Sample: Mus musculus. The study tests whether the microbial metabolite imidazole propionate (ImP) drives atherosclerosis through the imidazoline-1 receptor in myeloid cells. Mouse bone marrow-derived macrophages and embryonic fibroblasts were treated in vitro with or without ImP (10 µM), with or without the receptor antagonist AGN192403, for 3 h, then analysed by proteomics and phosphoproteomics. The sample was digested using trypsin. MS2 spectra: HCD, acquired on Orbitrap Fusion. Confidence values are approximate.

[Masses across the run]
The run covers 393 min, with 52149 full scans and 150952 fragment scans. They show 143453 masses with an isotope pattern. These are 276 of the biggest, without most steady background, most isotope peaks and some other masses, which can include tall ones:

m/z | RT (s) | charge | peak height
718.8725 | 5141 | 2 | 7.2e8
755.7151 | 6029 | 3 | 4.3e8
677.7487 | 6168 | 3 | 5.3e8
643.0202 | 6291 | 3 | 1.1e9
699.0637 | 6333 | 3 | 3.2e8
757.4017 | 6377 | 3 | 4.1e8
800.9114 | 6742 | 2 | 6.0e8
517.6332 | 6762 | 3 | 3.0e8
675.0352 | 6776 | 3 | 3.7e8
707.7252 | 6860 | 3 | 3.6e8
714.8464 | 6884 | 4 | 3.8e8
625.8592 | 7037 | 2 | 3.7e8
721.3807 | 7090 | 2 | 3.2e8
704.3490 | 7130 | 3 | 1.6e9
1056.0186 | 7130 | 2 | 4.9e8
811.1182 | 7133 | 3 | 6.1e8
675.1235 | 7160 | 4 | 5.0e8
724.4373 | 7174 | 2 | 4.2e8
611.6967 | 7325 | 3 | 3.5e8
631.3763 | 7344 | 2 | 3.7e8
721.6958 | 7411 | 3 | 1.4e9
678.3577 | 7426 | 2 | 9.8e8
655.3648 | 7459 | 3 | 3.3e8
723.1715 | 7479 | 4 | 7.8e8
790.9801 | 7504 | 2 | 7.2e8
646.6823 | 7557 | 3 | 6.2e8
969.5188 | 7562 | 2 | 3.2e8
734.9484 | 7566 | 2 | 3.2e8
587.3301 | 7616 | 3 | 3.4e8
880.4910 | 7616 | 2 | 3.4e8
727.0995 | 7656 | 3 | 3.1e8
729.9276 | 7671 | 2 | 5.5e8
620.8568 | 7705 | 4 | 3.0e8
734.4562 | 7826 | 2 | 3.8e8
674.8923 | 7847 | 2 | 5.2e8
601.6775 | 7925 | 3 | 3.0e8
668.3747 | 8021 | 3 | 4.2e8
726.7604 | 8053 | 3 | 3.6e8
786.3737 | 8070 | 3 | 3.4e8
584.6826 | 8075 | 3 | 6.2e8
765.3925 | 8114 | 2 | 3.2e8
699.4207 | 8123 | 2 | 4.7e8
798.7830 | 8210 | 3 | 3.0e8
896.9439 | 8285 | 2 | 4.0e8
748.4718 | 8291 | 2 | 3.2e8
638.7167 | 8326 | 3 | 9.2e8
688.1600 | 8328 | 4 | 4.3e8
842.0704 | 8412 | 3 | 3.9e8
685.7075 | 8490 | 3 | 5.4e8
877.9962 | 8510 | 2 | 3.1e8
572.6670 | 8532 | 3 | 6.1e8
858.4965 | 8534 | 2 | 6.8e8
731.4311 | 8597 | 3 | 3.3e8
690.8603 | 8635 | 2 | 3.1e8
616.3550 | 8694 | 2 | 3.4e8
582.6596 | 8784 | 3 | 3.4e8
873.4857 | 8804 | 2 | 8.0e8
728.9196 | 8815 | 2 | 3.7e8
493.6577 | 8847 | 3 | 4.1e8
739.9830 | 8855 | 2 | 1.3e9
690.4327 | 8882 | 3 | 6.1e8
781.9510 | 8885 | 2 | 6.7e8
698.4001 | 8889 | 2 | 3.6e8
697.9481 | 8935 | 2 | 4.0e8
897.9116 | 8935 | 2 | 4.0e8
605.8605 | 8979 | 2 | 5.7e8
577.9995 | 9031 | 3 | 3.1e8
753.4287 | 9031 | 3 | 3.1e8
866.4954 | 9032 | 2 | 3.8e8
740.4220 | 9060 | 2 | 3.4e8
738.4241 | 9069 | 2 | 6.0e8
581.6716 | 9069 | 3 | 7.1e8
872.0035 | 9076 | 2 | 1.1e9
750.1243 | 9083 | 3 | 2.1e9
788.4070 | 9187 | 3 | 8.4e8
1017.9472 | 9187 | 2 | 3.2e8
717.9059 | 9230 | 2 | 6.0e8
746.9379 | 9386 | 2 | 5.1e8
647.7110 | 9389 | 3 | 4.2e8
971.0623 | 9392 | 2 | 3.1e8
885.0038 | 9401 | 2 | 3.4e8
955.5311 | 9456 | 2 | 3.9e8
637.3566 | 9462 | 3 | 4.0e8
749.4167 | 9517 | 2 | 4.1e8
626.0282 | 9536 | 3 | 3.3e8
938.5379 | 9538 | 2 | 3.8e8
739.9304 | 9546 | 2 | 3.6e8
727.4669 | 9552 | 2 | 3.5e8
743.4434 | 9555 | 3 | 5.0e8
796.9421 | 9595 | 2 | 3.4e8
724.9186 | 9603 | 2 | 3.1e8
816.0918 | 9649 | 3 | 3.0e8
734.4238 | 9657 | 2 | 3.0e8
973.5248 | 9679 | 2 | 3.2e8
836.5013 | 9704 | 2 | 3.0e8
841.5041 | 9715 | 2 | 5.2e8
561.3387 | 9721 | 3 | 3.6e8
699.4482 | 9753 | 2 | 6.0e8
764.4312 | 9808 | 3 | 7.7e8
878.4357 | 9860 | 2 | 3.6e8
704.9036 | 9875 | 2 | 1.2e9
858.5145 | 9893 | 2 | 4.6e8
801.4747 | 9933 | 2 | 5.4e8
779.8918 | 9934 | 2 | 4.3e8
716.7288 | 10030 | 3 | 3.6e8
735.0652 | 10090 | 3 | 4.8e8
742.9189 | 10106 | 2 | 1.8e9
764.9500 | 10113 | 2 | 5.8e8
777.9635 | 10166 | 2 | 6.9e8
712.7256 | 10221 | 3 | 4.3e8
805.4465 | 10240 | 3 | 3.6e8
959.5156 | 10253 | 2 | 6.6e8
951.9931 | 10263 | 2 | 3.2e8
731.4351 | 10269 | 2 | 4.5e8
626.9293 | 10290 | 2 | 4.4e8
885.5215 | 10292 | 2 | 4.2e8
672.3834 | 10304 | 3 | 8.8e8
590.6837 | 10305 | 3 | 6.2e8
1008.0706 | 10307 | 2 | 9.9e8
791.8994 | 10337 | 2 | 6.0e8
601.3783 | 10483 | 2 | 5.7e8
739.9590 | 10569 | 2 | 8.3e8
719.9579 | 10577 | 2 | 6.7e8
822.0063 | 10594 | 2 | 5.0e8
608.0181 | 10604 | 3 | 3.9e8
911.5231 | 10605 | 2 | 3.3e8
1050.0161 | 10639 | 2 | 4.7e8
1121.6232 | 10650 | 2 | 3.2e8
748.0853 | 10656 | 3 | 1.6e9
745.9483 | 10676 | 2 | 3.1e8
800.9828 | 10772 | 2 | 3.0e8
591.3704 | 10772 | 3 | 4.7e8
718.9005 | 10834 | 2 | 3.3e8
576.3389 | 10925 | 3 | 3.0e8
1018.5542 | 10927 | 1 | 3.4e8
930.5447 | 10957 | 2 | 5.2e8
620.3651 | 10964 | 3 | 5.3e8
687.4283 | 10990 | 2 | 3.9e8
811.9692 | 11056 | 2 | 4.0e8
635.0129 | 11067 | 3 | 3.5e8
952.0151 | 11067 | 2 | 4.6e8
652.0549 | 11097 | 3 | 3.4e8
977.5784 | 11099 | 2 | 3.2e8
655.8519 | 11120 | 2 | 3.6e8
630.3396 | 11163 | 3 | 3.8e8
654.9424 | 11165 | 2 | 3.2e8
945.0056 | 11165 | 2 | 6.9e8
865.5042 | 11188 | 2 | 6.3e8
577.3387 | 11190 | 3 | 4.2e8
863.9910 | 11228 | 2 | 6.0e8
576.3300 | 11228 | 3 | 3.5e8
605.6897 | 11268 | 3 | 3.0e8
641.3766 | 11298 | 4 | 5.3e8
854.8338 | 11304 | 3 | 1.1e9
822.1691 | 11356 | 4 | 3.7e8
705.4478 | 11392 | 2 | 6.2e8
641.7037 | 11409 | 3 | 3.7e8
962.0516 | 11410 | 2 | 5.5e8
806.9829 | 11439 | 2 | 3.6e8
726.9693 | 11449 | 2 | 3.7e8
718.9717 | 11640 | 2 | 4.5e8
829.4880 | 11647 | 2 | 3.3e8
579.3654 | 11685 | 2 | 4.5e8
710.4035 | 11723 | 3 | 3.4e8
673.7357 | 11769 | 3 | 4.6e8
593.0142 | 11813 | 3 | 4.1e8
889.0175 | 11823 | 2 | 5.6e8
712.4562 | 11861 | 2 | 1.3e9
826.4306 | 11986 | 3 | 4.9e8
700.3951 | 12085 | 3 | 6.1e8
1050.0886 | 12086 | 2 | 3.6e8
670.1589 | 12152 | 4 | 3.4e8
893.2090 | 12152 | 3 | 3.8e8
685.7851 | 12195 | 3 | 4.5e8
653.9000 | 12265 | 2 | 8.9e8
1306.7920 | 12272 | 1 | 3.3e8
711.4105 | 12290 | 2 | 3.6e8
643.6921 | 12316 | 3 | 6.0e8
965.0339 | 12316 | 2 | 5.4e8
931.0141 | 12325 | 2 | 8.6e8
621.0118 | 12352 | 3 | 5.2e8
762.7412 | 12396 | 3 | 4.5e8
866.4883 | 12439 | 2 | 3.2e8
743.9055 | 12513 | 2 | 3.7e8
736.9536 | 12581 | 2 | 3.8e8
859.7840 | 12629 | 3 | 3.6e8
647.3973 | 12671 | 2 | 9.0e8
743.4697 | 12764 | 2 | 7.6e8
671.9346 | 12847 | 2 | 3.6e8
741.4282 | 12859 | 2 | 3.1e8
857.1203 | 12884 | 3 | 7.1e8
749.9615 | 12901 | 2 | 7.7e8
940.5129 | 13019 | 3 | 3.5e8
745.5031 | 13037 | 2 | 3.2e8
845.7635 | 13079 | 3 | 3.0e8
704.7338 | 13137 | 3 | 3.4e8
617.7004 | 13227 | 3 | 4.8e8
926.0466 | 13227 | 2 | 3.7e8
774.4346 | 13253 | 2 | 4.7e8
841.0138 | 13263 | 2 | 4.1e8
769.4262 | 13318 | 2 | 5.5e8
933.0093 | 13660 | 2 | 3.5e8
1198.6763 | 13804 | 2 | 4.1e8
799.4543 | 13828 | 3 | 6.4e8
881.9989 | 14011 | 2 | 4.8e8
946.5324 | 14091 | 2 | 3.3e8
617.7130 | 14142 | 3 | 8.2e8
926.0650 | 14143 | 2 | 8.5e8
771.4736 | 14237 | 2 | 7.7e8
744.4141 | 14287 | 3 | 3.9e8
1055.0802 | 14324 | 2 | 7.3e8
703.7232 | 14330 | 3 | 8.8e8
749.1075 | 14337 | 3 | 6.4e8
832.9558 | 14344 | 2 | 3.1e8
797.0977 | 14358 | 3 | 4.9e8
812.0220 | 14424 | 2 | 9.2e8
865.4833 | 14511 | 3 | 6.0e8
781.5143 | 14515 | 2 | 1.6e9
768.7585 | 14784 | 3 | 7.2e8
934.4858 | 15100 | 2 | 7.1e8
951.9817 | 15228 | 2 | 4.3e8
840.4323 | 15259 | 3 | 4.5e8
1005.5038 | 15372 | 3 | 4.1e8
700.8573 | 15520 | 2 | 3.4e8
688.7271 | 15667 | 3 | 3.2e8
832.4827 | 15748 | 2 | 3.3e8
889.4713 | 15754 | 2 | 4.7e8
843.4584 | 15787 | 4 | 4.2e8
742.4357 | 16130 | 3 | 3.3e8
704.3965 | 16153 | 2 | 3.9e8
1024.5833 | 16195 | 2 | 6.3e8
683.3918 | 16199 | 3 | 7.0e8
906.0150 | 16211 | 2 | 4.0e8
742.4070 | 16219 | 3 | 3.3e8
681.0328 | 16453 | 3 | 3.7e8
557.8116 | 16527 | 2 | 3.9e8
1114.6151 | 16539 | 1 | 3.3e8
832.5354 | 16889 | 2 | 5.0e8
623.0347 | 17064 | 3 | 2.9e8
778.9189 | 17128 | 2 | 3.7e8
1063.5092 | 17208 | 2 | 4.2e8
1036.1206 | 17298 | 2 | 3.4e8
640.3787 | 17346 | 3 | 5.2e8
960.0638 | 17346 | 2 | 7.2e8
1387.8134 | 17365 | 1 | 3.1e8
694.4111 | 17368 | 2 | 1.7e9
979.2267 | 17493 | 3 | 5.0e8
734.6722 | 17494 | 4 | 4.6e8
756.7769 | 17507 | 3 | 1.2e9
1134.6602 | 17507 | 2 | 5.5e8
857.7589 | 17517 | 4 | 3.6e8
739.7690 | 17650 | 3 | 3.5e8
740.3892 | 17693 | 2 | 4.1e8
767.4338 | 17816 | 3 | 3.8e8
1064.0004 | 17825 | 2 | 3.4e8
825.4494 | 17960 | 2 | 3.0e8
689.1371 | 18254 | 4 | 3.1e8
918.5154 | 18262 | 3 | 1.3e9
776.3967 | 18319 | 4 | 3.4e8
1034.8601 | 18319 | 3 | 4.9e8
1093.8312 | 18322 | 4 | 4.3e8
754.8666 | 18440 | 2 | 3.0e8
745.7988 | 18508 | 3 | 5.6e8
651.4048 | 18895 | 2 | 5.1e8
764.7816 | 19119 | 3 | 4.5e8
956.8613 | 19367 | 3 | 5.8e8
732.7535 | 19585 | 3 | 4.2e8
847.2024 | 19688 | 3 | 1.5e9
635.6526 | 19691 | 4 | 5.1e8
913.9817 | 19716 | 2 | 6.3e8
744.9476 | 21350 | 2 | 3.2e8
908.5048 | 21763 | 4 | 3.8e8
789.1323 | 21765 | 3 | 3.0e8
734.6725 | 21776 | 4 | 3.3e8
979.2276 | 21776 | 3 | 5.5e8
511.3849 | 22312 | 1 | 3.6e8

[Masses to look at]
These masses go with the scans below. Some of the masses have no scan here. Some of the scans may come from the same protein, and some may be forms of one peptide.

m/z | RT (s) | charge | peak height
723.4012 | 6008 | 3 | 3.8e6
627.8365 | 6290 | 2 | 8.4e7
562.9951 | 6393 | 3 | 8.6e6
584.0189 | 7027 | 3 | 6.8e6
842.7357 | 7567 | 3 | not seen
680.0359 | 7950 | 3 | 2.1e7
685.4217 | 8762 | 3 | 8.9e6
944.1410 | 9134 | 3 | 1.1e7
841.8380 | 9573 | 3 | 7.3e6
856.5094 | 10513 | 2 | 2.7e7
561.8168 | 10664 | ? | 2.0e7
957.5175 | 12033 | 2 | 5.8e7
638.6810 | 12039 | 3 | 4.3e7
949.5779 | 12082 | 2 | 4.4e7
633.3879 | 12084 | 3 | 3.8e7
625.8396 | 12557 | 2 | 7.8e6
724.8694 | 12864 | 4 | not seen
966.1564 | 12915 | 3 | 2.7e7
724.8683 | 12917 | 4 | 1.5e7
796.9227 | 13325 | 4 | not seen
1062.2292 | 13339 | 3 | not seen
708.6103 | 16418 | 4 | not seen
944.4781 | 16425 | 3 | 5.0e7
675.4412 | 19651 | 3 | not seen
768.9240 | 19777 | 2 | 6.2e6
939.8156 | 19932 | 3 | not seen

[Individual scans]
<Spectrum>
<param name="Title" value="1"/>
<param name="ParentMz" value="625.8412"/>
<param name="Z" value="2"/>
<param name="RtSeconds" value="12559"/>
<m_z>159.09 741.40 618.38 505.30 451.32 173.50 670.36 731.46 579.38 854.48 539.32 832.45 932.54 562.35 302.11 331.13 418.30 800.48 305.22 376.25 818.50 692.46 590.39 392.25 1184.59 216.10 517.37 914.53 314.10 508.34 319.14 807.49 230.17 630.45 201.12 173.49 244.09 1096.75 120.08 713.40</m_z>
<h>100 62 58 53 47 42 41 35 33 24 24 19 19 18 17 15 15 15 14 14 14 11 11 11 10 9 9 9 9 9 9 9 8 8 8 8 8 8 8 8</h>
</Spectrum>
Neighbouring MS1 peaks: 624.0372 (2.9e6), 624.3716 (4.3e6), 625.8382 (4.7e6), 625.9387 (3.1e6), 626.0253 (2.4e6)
Peak identities: 319.14: y2, 376.25: b1, 505.30: b2, 618.38: b3, 731.46: b4, 818.50: b5, 932.54: b6, 302.11: y2-NH3, 800.48: b5-H2O, 914.53: b6-H2O, 590.39: a3, 201.12: internal-LS, 159.09: imm. W, 305.22: whole tag
Candidate peptides: {"(tmtpro)-AEILSNWN": "99%"}
Protein: Reticulocalbin-3 (Rcn3, Q8BH97)

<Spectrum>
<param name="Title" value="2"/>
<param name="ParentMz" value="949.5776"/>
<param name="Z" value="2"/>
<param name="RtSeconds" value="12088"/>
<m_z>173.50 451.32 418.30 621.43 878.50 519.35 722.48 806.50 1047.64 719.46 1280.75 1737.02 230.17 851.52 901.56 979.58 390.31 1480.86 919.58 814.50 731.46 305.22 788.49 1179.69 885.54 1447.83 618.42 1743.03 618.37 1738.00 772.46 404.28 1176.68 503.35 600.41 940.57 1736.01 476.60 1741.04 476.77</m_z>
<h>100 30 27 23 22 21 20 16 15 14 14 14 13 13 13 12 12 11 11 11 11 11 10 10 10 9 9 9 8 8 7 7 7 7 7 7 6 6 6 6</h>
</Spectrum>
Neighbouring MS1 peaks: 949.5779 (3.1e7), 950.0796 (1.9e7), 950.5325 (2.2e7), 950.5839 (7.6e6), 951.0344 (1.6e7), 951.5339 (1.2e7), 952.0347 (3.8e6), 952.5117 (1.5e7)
Peak identities: 451.32: y1, 621.43: y3, 722.48: y4, 851.52: y5, 979.58: y6, 1179.69: y8, 1280.75: y9, 1480.86: y11, 418.30: b1, 519.35: b2, 618.42: b3, 719.46: b4, 806.50: b5, 919.58: b6, 1047.64: b7, 1176.68: b8, 1447.83: b11, 600.41: b3-H2O, 788.49: b5-H2O, 901.56: b6-H2O, 390.31: a1, 940.57: p-H2O++, 305.22: whole tag
Candidate peptides: {"(tmtpro)-LTVTSLQETGLK(tmtpro)": "99%"}
Protein: Filamin-C (Flnc, Q8VHX6)

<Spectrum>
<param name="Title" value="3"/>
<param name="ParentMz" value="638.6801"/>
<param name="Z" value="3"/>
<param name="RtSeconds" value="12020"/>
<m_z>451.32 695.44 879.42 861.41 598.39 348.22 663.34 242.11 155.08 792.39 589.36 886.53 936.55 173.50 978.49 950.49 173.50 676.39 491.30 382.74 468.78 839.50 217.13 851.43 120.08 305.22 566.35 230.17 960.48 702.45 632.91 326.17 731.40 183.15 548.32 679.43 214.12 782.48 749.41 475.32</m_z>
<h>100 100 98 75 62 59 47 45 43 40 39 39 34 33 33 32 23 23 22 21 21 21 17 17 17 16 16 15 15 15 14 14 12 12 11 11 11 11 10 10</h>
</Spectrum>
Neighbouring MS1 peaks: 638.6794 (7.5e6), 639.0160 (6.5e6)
Peak identities: 451.32: y1, 598.39: y2, 695.44: y3, 348.22: y3++, 782.48: y4, 839.50: y5, 936.55: y6, 468.78: y6++, 491.30: b1, 548.32: b2, 663.34: b3, 792.39: b4, 879.42: b5, 978.49: b6, 382.74: y4-H2O++, 861.41: b5-H2O, 960.48: b6-H2O, 851.43: a5, 950.49: a6, 155.08: internal-PG, 242.11: internal-PGS, 120.08: imm. F, 305.22: whole tag
Candidate peptides: {"(tmtpro)-WGDESVPGSPFK(tmtpro)": "99%"}
Protein: Filamin-C (Flnc, Q8VHX6)

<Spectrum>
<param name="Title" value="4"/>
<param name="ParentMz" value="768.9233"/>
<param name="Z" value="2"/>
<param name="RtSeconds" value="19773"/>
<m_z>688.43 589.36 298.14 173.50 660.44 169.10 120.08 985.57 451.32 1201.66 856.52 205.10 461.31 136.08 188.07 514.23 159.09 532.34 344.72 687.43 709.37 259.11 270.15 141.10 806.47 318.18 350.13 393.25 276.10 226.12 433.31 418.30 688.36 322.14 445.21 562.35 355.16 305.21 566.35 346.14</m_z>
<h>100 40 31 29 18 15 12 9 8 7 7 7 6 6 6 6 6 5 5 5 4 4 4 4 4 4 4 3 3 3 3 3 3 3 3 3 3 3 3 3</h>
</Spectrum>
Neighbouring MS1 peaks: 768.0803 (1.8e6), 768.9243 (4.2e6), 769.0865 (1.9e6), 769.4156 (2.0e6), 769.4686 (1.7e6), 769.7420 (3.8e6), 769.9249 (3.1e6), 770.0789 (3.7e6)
Peak identities: 205.10: y1, 318.18: y2, 461.31: b2, 532.34: b3, 589.36: b4, 688.43: b5, 856.52: b7, 985.57: b8, 1201.66: b10-H2O, 433.31: a2, 660.44: a5, 141.10: internal-PA-CO, 169.10: internal-PA, 298.14: internal-PAE, 445.21: internal-PAEF, 120.08: imm. F, 159.09: imm. W, 305.21: whole tag
Candidate peptides: {"(tmtpro)-GVAGVPAEFSIW": "99%"}
Protein: Filamin-C (Flnc, Q8VHX6)

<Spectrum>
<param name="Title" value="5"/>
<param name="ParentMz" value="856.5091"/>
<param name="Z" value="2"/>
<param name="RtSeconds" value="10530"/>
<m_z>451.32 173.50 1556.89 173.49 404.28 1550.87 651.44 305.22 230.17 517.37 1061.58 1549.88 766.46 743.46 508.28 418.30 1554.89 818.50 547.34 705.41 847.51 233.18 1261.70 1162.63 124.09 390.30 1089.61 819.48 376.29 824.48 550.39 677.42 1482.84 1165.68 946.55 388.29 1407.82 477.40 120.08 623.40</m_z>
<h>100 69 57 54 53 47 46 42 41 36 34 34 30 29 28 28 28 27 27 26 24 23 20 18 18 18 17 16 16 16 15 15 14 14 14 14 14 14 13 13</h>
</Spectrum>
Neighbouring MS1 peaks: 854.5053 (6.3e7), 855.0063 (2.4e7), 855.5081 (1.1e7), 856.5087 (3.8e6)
Peak identities: 451.32: y1, 550.39: y2, 651.44: y3, 766.46: y4, 1165.68: y8, 418.30: b1, 547.34: b2, 705.41: b4, 818.50: b5, 946.55: b6, 1061.58: b7, 1162.63: b8, 1261.70: b9, 390.30: a1, 677.42: a4, 847.51: p-H2O++, 305.22: whole tag
Candidate peptides: {"(tmtpro)-LESALQDTVK(tmtpro)": "99%"}
Protein: Inhibitor of nuclear factor kappa-B kinase subunit beta (Ikbkb, O88351)

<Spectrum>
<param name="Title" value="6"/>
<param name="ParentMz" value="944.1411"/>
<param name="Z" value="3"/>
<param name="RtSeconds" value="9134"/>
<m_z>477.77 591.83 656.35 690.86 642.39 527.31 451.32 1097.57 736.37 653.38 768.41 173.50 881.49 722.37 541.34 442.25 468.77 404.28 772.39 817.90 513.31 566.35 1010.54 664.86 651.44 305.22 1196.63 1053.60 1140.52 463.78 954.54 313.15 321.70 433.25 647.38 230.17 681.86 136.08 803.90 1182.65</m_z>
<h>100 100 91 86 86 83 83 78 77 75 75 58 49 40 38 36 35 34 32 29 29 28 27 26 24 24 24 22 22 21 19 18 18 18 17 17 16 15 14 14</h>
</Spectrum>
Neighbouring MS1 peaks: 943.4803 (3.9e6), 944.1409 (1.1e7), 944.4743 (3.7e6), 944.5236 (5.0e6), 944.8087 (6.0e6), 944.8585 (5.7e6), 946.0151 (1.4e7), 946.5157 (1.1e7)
Peak identities: 451.32: y1, 566.35: y2, 653.38: y3, 768.41: y4, 881.49: y5, 1010.54: y6, 1097.57: y7, 1196.63: y8, 404.28: b1, 541.34: b2, 642.39: b3, 321.70: b3++, 442.25: b6++, 954.54: b7, 477.77: b7++, 1053.60: b8, 527.31: b8++, 1182.65: b9, 591.83: b9++, 656.35: b10++, 736.37: b11++, 817.90: b12++, 433.25: b6-H2O++, 468.77: b7-H2O++, 313.15: internal-PSGA, 136.08: imm. Y, 305.22: whole tag
Candidate peptides: {"(tmtpro)-VHTPSGAVEEC(cam)YVSELDSDK(tmtpro)": "99%"}
Protein: Filamin-C (Flnc, Q8VHX6)

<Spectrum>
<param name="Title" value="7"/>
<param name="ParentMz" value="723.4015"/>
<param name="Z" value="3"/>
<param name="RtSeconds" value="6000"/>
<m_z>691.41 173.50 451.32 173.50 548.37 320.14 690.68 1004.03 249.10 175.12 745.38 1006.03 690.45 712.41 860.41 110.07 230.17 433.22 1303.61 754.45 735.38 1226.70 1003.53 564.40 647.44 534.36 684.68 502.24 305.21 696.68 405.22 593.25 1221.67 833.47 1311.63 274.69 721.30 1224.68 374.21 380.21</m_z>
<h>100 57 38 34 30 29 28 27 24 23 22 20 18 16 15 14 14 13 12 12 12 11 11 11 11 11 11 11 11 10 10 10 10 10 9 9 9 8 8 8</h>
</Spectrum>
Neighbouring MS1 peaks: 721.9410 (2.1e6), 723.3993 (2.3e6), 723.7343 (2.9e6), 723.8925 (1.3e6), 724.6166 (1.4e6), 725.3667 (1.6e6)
Peak identities: 175.12: y1, 374.21: y3, 745.38: y6, 860.41: y7, 1303.61: y12, 712.41: b8++, 833.47: b10++, 305.21: whole tag
Candidate peptides: {"(tmtpro)-K(tmtpro)QGGTLDDLEEQAR": "90%"}
Protein: Inhibitor of nuclear factor kappa-B kinase subunit beta (Ikbkb, O88351)

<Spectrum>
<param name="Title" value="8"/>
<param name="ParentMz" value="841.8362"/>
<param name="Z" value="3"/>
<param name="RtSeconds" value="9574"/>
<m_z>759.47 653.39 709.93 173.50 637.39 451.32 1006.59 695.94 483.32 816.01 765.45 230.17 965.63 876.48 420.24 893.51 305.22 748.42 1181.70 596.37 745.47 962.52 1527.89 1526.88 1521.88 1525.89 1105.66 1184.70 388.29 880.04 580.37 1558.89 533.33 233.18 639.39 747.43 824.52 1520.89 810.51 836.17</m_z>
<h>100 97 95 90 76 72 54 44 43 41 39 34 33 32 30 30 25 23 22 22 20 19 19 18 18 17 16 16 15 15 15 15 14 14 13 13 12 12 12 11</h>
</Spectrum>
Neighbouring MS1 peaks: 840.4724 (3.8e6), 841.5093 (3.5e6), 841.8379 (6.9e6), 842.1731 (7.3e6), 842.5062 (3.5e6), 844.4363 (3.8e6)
Peak identities: 451.32: y1, 580.37: y2, 637.39: y3, 765.45: y4, 893.51: y5, 1006.59: y6, 1105.66: y7, 1558.89: y11, 420.24: b1, 533.33: b2, 965.63: b3, 483.32: b3++, 596.37: b5++, 653.39: b6++, 709.93: b7++, 759.47: b8++, 816.01: b9++, 880.04: b10++, 747.43: y4-H2O, 748.42: y4-NH3, 876.48: y5-NH3, 836.17: p-NH3+++, 305.22: whole tag
Candidate peptides: {"(tmtpro)-DLK(tmtpro)PENIVLQQGEK(tmtpro)": "99%"}
Protein: Inhibitor of nuclear factor kappa-B kinase subunit beta (Ikbkb, O88351)

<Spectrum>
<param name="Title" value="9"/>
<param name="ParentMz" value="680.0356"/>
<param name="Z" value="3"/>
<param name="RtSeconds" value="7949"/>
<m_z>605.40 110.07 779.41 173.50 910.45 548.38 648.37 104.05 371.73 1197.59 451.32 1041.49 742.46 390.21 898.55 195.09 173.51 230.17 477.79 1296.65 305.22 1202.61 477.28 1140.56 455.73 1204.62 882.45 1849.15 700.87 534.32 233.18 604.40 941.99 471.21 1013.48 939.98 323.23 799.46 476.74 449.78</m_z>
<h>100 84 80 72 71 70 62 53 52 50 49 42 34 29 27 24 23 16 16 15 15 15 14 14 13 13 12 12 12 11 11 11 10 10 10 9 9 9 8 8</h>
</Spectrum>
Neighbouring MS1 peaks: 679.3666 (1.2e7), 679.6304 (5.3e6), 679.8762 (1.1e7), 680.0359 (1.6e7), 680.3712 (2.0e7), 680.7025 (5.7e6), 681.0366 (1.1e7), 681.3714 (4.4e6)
Peak identities: 451.32: y1, 548.38: y2, 605.40: y3, 742.46: y4, 371.73: y4++, 898.55: y6, 449.78: y6++, 534.32: b3, 648.37: b4, 779.41: b5, 910.45: b6, 1041.49: b7, 1140.56: b8, 1197.59: b9, 1296.65: b10, 882.45: a6, 195.09: internal-HG, 104.05: imm. M, 110.07: imm. H, 305.22: whole tag
Candidate peptides: {"(tmtpro)-AGTNMMMVGVHGPK(tmtpro)": "99%"}
Protein: Filamin-C (Flnc, Q8VHX6)

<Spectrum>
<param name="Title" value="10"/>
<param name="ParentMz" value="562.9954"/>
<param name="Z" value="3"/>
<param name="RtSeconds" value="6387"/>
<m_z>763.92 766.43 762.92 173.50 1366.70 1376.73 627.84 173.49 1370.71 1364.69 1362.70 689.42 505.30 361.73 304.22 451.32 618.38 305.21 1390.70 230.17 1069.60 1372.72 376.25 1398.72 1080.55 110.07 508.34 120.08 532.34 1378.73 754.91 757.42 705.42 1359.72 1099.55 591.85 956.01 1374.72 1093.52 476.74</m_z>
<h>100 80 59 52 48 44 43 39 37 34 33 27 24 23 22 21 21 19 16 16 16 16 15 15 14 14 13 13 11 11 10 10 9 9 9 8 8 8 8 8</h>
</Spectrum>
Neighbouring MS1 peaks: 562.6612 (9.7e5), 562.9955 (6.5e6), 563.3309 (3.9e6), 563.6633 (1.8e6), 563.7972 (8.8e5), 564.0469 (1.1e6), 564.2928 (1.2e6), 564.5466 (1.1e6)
Peak identities: 451.32: y1, 304.22: y2++, 361.73: y3++, 1069.60: y6, 591.85: y7++, 376.25: b1, 505.30: b2, 618.38: b3, 689.42: b4, 1080.55: b7, 705.42: y3-NH3, 120.08: imm. F, 305.21: whole tag
Candidate peptides: {"(tmtpro)-AEIAFEDRK(tmtpro)": "99%"}
Protein: Filamin-C (Flnc, Q8VHX6)

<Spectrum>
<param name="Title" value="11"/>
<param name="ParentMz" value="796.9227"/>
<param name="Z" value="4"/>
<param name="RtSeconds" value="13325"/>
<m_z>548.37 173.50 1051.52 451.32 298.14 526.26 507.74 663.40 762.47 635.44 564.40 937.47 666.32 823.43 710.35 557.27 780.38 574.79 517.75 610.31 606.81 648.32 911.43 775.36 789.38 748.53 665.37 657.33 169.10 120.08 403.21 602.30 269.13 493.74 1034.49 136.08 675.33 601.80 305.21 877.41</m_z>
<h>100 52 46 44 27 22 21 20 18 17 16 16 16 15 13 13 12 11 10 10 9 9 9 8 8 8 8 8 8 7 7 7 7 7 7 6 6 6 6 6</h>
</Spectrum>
Peak identities: 451.32: y1, 564.40: y2, 635.44: y3, 748.53: y4, 877.41: b5, 507.74: b6++, 557.27: b7++, 606.81: b8++, 657.33: b9++, 789.38: b11++, 911.43: b13++, 648.32: b9-H2O++, 780.38: b11-H2O++, 269.13: internal-PGN, 136.08: imm. Y, 305.21: whole tag
Candidate peptides: {"(tmtpro)-EC(cam)PEGHVVTYTPM(ox)APGNYLIAIK(tmtpro)": "99%"}
Protein: Filamin-C (Flnc, Q8VHX6)

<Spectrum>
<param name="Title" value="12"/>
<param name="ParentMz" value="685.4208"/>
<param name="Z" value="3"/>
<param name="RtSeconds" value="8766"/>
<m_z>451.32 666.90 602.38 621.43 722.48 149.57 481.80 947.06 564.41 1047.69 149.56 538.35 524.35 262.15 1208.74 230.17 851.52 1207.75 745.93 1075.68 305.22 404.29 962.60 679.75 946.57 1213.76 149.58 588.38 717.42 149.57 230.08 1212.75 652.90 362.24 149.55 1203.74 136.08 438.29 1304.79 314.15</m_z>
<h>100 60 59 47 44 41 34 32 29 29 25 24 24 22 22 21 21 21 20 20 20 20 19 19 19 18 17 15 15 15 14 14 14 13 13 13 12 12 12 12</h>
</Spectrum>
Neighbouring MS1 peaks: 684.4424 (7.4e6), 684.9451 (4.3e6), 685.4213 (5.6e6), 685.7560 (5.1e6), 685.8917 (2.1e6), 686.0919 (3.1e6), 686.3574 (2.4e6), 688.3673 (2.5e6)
Compared with scan 2, the neutral mass is about 156.10 Da heavier. Shared peaks include that scan's y1, y3, y4 and y5. Shifted by that mass: scan 2's b5 to 962.60 (b6 here), b6 to 1075.68 (b7 here), b7 to 1203.74 (b8 here).
Peak identities: 451.32: y1, 564.41: y2, 621.43: y3, 722.48: y4, 851.52: y5, 438.29: b5++, 962.60: b6, 481.80: b6++, 1075.68: b7, 538.35: b7++, 1203.74: b8, 602.38: b8++, 666.90: b9++, 717.42: b10++, 745.93: b11++, 1047.69: a7, 679.75: p-NH3+++, 305.22: whole tag
Candidate peptides: {"(tmtpro)-RLTVTSLQETGLK(tmtpro)": "99%"}
Protein: Filamin-C (Flnc, Q8VHX6)

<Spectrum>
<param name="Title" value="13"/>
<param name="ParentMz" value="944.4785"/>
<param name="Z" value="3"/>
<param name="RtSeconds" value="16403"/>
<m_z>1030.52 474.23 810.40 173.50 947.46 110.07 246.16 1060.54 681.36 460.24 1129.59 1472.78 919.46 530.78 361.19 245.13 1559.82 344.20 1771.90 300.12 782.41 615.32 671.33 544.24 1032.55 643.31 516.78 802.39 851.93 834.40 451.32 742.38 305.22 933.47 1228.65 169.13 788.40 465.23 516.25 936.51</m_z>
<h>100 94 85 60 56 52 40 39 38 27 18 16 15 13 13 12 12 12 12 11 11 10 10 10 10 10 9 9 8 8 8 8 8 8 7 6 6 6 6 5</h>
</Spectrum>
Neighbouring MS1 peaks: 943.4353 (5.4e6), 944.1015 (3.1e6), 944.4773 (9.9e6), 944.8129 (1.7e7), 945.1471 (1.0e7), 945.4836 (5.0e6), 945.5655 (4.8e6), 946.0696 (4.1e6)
Peak identities: 246.16: y2, 361.19: y3, 834.40: y8, 933.47: y9, 1030.52: y10, 1129.59: y11, 1472.78: y14, 1559.82: y15, 1771.90: y17, 681.36: b3, 810.40: b4, 947.46: b5, 474.23: b5++, 1060.54: b6, 530.78: b6++, 802.39: b11++, 851.93: b12++, 465.23: b5-H2O++, 671.33: b9-H2O++, 782.41: a4, 919.46: a5, 1032.55: a6, 245.13: internal-PF, 300.12: internal-PDS, 344.20: internal-PFV, 544.24: internal-PDSPF, 643.31: internal-PDSPFV, 110.07: imm. H, 305.22: whole tag
Candidate peptides: {"(tmtpro)-FNDEHIPDSPFVVPVASLSDDAR": "99%"}
Protein: Filamin-C (Flnc, Q8VHX6)

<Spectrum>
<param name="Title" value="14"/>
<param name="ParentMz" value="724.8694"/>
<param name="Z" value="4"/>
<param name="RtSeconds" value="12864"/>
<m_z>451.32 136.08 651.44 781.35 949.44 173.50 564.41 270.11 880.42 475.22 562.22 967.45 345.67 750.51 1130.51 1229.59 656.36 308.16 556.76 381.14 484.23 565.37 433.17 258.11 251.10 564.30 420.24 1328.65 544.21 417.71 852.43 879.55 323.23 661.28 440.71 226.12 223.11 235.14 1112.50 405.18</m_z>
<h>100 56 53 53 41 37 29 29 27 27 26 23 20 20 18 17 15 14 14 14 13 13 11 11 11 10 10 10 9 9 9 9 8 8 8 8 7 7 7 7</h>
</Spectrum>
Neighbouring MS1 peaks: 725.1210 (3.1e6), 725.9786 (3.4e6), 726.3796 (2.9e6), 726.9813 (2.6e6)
Peak identities: 451.32: y1, 564.41: y2, 651.44: y3, 750.51: y4, 879.55: y5, 656.36: y9++, 420.24: b1, 564.30: b3, 781.35: b5, 880.42: b6, 967.45: b7, 1130.51: b8, 1229.59: b9, 1328.65: b10, 949.44: b7-H2O, 1112.50: b8-H2O, 852.43: a6, 223.11: internal-SY-CO, 251.10: internal-SY, 258.11: internal-QE, 270.11: internal-PGD, 433.17: internal-PGDY, 562.22: internal-PGDYE, 661.28: internal-PGDYEV, 136.08: imm. Y
Candidate peptides: {"(tmtpro)-DGSC(cam)GVSYVVQEPGDYEVSIK(tmtpro)": "99%"}
Protein: Filamin-C (Flnc, Q8VHX6)

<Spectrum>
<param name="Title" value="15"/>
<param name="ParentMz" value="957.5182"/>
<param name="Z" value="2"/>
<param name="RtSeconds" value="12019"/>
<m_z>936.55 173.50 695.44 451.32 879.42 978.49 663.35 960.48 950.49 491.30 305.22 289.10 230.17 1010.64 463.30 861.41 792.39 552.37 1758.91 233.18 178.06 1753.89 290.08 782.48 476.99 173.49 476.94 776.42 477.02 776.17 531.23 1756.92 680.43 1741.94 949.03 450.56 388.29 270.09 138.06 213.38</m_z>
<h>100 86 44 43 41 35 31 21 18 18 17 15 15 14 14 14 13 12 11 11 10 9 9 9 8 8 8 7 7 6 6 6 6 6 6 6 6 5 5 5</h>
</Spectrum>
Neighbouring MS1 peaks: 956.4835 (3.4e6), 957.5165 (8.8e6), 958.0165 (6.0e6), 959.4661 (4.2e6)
The same neutral mass as scan 3, at another charge and at about the same time. Recurring here: that scan's b3, b4, b5, b6, y1, y3, y4 and y6.
Peak identities: 451.32: y1, 695.44: y3, 782.48: y4, 936.55: y6, 491.30: b1, 663.35: b3, 792.39: b4, 879.42: b5, 978.49: b6, 861.41: b5-H2O, 960.48: b6-H2O, 463.30: a1, 950.49: a6, 305.22: whole tag
Candidate peptides: {"(tmtpro)-WGDESVPGSPFK(tmtpro)": "99%"}
Protein: Filamin-C (Flnc, Q8VHX6)

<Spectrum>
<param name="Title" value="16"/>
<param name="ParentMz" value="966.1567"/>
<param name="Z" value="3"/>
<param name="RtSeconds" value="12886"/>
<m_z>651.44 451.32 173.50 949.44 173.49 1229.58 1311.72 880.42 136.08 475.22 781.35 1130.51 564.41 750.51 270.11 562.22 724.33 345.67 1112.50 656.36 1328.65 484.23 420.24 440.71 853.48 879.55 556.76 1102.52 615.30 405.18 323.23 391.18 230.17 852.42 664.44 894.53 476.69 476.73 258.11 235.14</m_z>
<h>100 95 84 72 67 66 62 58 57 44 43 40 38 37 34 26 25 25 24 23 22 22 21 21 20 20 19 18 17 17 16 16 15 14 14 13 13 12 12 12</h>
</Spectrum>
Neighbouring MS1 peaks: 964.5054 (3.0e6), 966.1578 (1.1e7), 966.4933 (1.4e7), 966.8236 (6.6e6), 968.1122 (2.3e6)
The same neutral mass as scan 14, at another charge and at about the same time. Recurring here: scan 14's b9, b10, y1, y2, y3, y4, y5 and y9++.
Peak identities: 451.32: y1, 564.41: y2, 651.44: y3, 750.51: y4, 879.55: y5, 1311.72: y9, 656.36: y9++, 420.24: b1, 724.33: b4, 781.35: b5, 880.42: b6, 1130.51: b8, 1229.58: b9, 1328.65: b10, 949.44: b7-H2O, 1112.50: b8-H2O, 852.42: a6, 1102.52: a8, 258.11: internal-QE, 270.11: internal-PGD, 562.22: internal-PGDYE, 136.08: imm. Y
Candidate peptides: {"(tmtpro)-DGSC(cam)GVSYVVQEPGDYEVSIK(tmtpro)": "99%"}
Protein: Filamin-C (Flnc, Q8VHX6)

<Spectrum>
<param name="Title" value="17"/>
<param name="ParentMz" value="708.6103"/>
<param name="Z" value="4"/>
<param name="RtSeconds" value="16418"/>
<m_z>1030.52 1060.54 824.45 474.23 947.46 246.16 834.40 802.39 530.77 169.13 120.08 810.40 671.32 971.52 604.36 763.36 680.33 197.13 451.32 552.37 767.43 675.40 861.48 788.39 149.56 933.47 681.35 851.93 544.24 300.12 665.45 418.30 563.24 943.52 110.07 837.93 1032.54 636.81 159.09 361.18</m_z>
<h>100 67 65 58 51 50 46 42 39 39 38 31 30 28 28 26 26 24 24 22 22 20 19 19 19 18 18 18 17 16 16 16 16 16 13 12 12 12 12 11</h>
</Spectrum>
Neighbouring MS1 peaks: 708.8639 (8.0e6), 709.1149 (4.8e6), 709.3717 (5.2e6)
Same neutral mass as scan 13, in a different charge state and at about the same time. Recurring here: that scan's b6++, b11++, b12++, y2, y3, y8, y9 and y10.
Peak identities: 246.16: y2, 361.18: y3, 563.24: y5, 763.36: y7, 834.40: y8, 933.47: y9, 1030.52: y10, 837.93: y16++, 681.35: b3, 810.40: b4, 947.46: b5, 474.23: b5++, 1060.54: b6, 530.77: b6++, 636.81: b8++, 680.33: b9++, 802.39: b11++, 851.93: b12++, 671.32: b9-H2O++, 1032.54: a6, 169.13: internal-VP-CO, 197.13: internal-VP, 300.12: internal-PDS, 544.24: internal-PDSPF, 110.07: imm. H, 120.08: imm. F
Candidate peptides: {"(tmtpro)-FNDEHIPDSPFVVPVASLSDDAR": "99%"}
Protein: Filamin-C (Flnc, Q8VHX6)

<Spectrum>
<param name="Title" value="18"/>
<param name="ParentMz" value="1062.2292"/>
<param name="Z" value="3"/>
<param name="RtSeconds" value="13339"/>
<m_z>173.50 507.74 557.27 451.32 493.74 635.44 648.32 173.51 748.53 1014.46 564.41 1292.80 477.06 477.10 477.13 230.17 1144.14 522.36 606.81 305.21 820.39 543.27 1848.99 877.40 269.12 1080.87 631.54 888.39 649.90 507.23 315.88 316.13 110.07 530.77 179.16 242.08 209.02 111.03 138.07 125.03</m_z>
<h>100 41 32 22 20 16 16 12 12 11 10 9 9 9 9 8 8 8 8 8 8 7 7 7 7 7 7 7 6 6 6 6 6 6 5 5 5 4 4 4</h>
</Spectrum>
The same neutral mass as scan 11, at another charge and at about the same time. Shared peaks include that scan's b5, b6++, b7++, b8++, y1, y2, y3 and y4.
Peak identities: 451.32: y1, 564.41: y2, 635.44: y3, 748.53: y4, 1292.80: y9, 820.39: b4, 877.40: b5, 1014.46: b6, 507.74: b6++, 557.27: b7++, 606.81: b8++, 648.32: b9-H2O++, 269.12: internal-PGN, 316.13: internal-PM(ox)A, 110.07: imm. H, 305.21: whole tag
Candidate peptides: {"(tmtpro)-EC(cam)PEGHVVTYTPM(ox)APGNYLIAIK(tmtpro)": "90%"}
Protein: Filamin-C (Flnc, Q8VHX6)

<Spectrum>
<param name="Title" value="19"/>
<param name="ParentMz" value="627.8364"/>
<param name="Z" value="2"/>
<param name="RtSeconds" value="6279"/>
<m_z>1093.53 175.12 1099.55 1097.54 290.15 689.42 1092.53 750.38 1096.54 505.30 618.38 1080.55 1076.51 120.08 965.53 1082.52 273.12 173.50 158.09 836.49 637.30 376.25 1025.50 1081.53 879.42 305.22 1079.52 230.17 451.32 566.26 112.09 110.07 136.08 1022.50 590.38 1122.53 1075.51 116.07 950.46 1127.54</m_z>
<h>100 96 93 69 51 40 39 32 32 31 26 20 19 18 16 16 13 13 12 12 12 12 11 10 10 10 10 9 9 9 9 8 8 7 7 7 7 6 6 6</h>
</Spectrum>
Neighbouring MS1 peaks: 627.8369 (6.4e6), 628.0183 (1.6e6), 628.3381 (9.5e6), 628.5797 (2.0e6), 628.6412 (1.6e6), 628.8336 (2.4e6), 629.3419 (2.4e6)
Compared with scan 10, this peptide measures about 432.31 Da lighter. The peaks in common include that scan's b1, b2, b3, b4 and b7. Shifted by that mass: scan 10's y6 to 637.30 (y5 here).
Peak identities: 175.12: y1, 290.15: y2, 566.26: y4, 637.30: y5, 750.38: y6, 879.42: y7, 376.25: b1, 505.30: b2, 618.38: b3, 689.42: b4, 836.49: b5, 965.53: b6, 1080.55: b7, 158.09: y1-NH3, 273.12: y2-NH3, 590.38: a3, 112.09: imm. R-NH3, 120.08: imm. F, 305.22: whole tag
Candidate peptides: {"(tmtpro)-AEIAFEDR": "99%"}
Protein: Filamin-C (Flnc, Q8VHX6)

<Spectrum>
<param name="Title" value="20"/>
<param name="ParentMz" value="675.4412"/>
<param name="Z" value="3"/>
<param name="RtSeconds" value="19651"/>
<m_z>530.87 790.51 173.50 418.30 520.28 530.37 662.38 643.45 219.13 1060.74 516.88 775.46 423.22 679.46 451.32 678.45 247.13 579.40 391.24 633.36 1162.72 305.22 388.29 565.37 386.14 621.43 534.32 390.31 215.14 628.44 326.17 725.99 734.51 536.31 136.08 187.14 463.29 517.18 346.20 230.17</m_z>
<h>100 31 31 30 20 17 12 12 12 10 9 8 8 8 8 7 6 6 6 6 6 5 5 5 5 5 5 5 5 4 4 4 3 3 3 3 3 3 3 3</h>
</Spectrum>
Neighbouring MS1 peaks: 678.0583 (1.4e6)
Peak identities: 219.13: y2, 418.30: b1, 628.44: b3, 1060.74: b4, 530.87: b4++, 579.40: b5++, 725.99: b8++, 790.51: b9++, 390.31: a1, 187.14: internal-LT-CO, 215.14: internal-LT, 326.17: internal-PVE, 391.24: internal-PPPV, 423.22: internal-PPVE, 520.28: internal-PPPVE, 536.31: internal-PPVEL, 633.36: internal-PPPVEL, 643.45: internal-PLK(tmtpro), 305.22: whole tag
Candidate peptides: {"(tmtpro)-IPLK(tmtpro)PPPVELLTV": "99%"}
Protein: Nucleoporin NUP42 (Nup42, Q8CIC2)

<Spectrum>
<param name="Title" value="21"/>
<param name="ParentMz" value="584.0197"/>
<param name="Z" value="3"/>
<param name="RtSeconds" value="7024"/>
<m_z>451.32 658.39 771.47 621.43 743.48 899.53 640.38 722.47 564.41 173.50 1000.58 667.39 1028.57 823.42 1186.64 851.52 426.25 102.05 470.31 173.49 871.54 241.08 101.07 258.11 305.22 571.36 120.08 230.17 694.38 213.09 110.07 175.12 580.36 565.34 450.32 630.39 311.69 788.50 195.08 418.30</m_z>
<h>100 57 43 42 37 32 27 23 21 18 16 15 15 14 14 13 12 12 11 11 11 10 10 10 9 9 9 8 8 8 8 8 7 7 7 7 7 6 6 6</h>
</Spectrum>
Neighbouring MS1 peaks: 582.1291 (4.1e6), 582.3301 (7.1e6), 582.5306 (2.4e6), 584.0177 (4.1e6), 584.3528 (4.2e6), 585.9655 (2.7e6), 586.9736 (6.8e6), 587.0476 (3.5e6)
Relative to scan 12, the neutral mass is about 304.20 Da lighter. Shared peaks include that scan's y1, y2, y3, y4 and y5. Moved by the same mass: scan 12's b6 to 658.39, b7 to 771.47, b8 to 899.53.
Peak identities: 451.32: y1, 564.41: y2, 621.43: y3, 722.47: y4, 851.52: y5, 470.31: b4, 571.36: b5, 658.39: b6, 771.47: b7, 899.53: b8, 1028.57: b9, 1186.64: b11, 640.38: b6-H2O, 630.39: a6, 743.48: a7, 871.54: a8, 1000.58: a9, 258.11: internal-QE, 101.07: imm. Q, 102.05: imm. E, 305.22: whole tag
Candidate peptides: {"RLTVTSLQETGLK(tmtpro)": "99%"}
Protein: Filamin-C (Flnc, Q8VHX6)

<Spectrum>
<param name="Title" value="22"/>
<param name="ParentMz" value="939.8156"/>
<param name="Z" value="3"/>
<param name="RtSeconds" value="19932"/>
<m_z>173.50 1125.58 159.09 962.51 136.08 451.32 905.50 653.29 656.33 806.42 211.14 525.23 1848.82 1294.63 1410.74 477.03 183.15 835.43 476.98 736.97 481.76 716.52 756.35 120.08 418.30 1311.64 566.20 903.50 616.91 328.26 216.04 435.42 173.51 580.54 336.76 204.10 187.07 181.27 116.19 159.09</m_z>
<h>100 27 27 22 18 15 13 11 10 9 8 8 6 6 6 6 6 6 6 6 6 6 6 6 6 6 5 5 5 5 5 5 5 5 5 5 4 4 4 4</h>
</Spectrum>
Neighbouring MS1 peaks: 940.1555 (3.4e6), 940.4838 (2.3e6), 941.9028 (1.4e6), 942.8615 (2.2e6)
Peak identities: 204.10: y2, 1294.63: y12, 418.30: b1, 806.42: b5, 905.50: b6, 962.51: b7, 1125.58: b8, 1311.64: b9, 1410.74: b10, 187.07: y2-NH3, 525.23: internal-PPSQD, 653.29: internal-PPSQDQ, 136.08: imm. Y, 159.09: imm. W
Candidate peptides: {"(tmtpro)-LDGSEVGYWVLPPSQDQPLVEAN": "90%"}
Protein: Reticulocalbin-3 (Rcn3, Q8BH97)

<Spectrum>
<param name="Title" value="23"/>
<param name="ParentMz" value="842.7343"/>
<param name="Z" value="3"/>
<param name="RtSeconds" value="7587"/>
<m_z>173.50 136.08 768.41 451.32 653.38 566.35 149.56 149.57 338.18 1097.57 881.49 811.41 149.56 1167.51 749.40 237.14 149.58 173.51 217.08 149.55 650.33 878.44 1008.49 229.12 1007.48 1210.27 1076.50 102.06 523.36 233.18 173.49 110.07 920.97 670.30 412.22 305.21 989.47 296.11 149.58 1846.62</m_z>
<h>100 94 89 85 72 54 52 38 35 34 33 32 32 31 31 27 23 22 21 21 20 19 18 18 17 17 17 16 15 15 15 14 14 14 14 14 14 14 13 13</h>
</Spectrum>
Against scan 6, this peptide measures about 304.22 Da lighter. Recurring here: scan 6's y1, y2, y3, y4, y5 and y7. Moved by the same mass: that scan's b7 to 650.33, b8 to 749.40, b9 to 878.44.
Peak identities: 451.32: y1, 566.35: y2, 653.38: y3, 768.41: y4, 881.49: y5, 1097.57: y7, 237.14: b2, 338.18: b3, 650.33: b7, 749.40: b8, 878.44: b9, 1007.48: b10, 1167.51: b11, 989.47: b10-H2O, 217.08: internal-SE, 229.12: internal-VE, 412.22: internal-PSGAV, 102.06: imm. E, 110.07: imm. H, 136.08: imm. Y, 305.21: whole tag
Candidate peptides: {"VHTPSGAVEEC(cam)YVSELDSDK(tmtpro)": "99%"}
Protein: Filamin-C (Flnc, Q8VHX6)

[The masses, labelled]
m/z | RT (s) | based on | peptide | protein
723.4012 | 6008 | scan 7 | (tmtpro)-K(tmtpro)QGGTLDDLEEQAR | Ikbkb
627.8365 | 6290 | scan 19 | (tmtpro)-AEIAFEDR | Flnc
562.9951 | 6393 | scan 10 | (tmtpro)-AEIAFEDRK(tmtpro) | Flnc
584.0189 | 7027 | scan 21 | RLTVTSLQETGLK(tmtpro) | Flnc
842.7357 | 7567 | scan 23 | VHTPSGAVEEC(cam)YVSELDSDK(tmtpro) | Flnc
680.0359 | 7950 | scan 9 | (tmtpro)-AGTNMMMVGVHGPK(tmtpro) | Flnc
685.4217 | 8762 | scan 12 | (tmtpro)-RLTVTSLQETGLK(tmtpro) | Flnc
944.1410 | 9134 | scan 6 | (tmtpro)-VHTPSGAVEEC(cam)YVSELDSDK(tmtpro) | Flnc
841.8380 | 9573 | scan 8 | (tmtpro)-DLK(tmtpro)PENIVLQQGEK(tmtpro) | Ikbkb
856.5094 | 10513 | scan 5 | (tmtpro)-LESALQDTVK(tmtpro) | Ikbkb
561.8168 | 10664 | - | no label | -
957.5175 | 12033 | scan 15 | (tmtpro)-WGDESVPGSPFK(tmtpro) | Flnc
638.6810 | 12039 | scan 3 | (tmtpro)-WGDESVPGSPFK(tmtpro) | Flnc
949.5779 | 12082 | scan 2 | (tmtpro)-LTVTSLQETGLK(tmtpro) | Flnc
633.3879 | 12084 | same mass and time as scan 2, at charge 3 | (tmtpro)-LTVTSLQETGLK(tmtpro) | Flnc
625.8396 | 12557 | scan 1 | (tmtpro)-AEILSNWN | Rcn3
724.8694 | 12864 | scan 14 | (tmtpro)-DGSC(cam)GVSYVVQEPGDYEVSIK(tmtpro) | Flnc
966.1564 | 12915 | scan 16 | (tmtpro)-DGSC(cam)GVSYVVQEPGDYEVSIK(tmtpro) | Flnc
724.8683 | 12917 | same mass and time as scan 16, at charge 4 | (tmtpro)-DGSC(cam)GVSYVVQEPGDYEVSIK(tmtpro) | Flnc
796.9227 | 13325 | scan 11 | (tmtpro)-EC(cam)PEGHVVTYTPM(ox)APGNYLIAIK(tmtpro) | Flnc
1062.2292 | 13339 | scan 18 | (tmtpro)-EC(cam)PEGHVVTYTPM(ox)APGNYLIAIK(tmtpro) | Flnc
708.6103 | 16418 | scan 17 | (tmtpro)-FNDEHIPDSPFVVPVASLSDDAR | Flnc
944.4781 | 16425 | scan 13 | (tmtpro)-FNDEHIPDSPFVVPVASLSDDAR | Flnc
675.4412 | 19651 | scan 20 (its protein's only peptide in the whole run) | (tmtpro)-IPLK(tmtpro)PPPVELLTV | Nup42 (rests on one peptide)
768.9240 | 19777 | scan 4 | (tmtpro)-GVAGVPAEFSIW | Flnc
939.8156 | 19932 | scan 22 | (tmtpro)-LDGSEVGYWVLPPSQDQPLVEAN | Rcn3

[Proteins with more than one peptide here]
- Scans 1 and 22: 2 peptides of Reticulocalbin-3 (Rcn3, Q8BH97). These scans cover residues 261-283 and 300-307 of its 328 residues.
- Scans 2, 3, 4, 6, 9, 10, 11, 12, 13, 14, 15, 16, 17, 18, 19, 21 and 23: 11 peptides of Filamin-C (Flnc, Q8VHX6). These scans cover residues 2328-2339, 2358-2423, 2445-2464, 2555-2577, 2664-2677 and 2711-2722 of its 2726 residues.
- Scans 5, 7 and 8: 3 peptides of Inhibitor of nuclear factor kappa-B kinase subunit beta (Ikbkb, O88351). These scans cover residues 145-158, 555-568 and 719-728 of its 757 residues.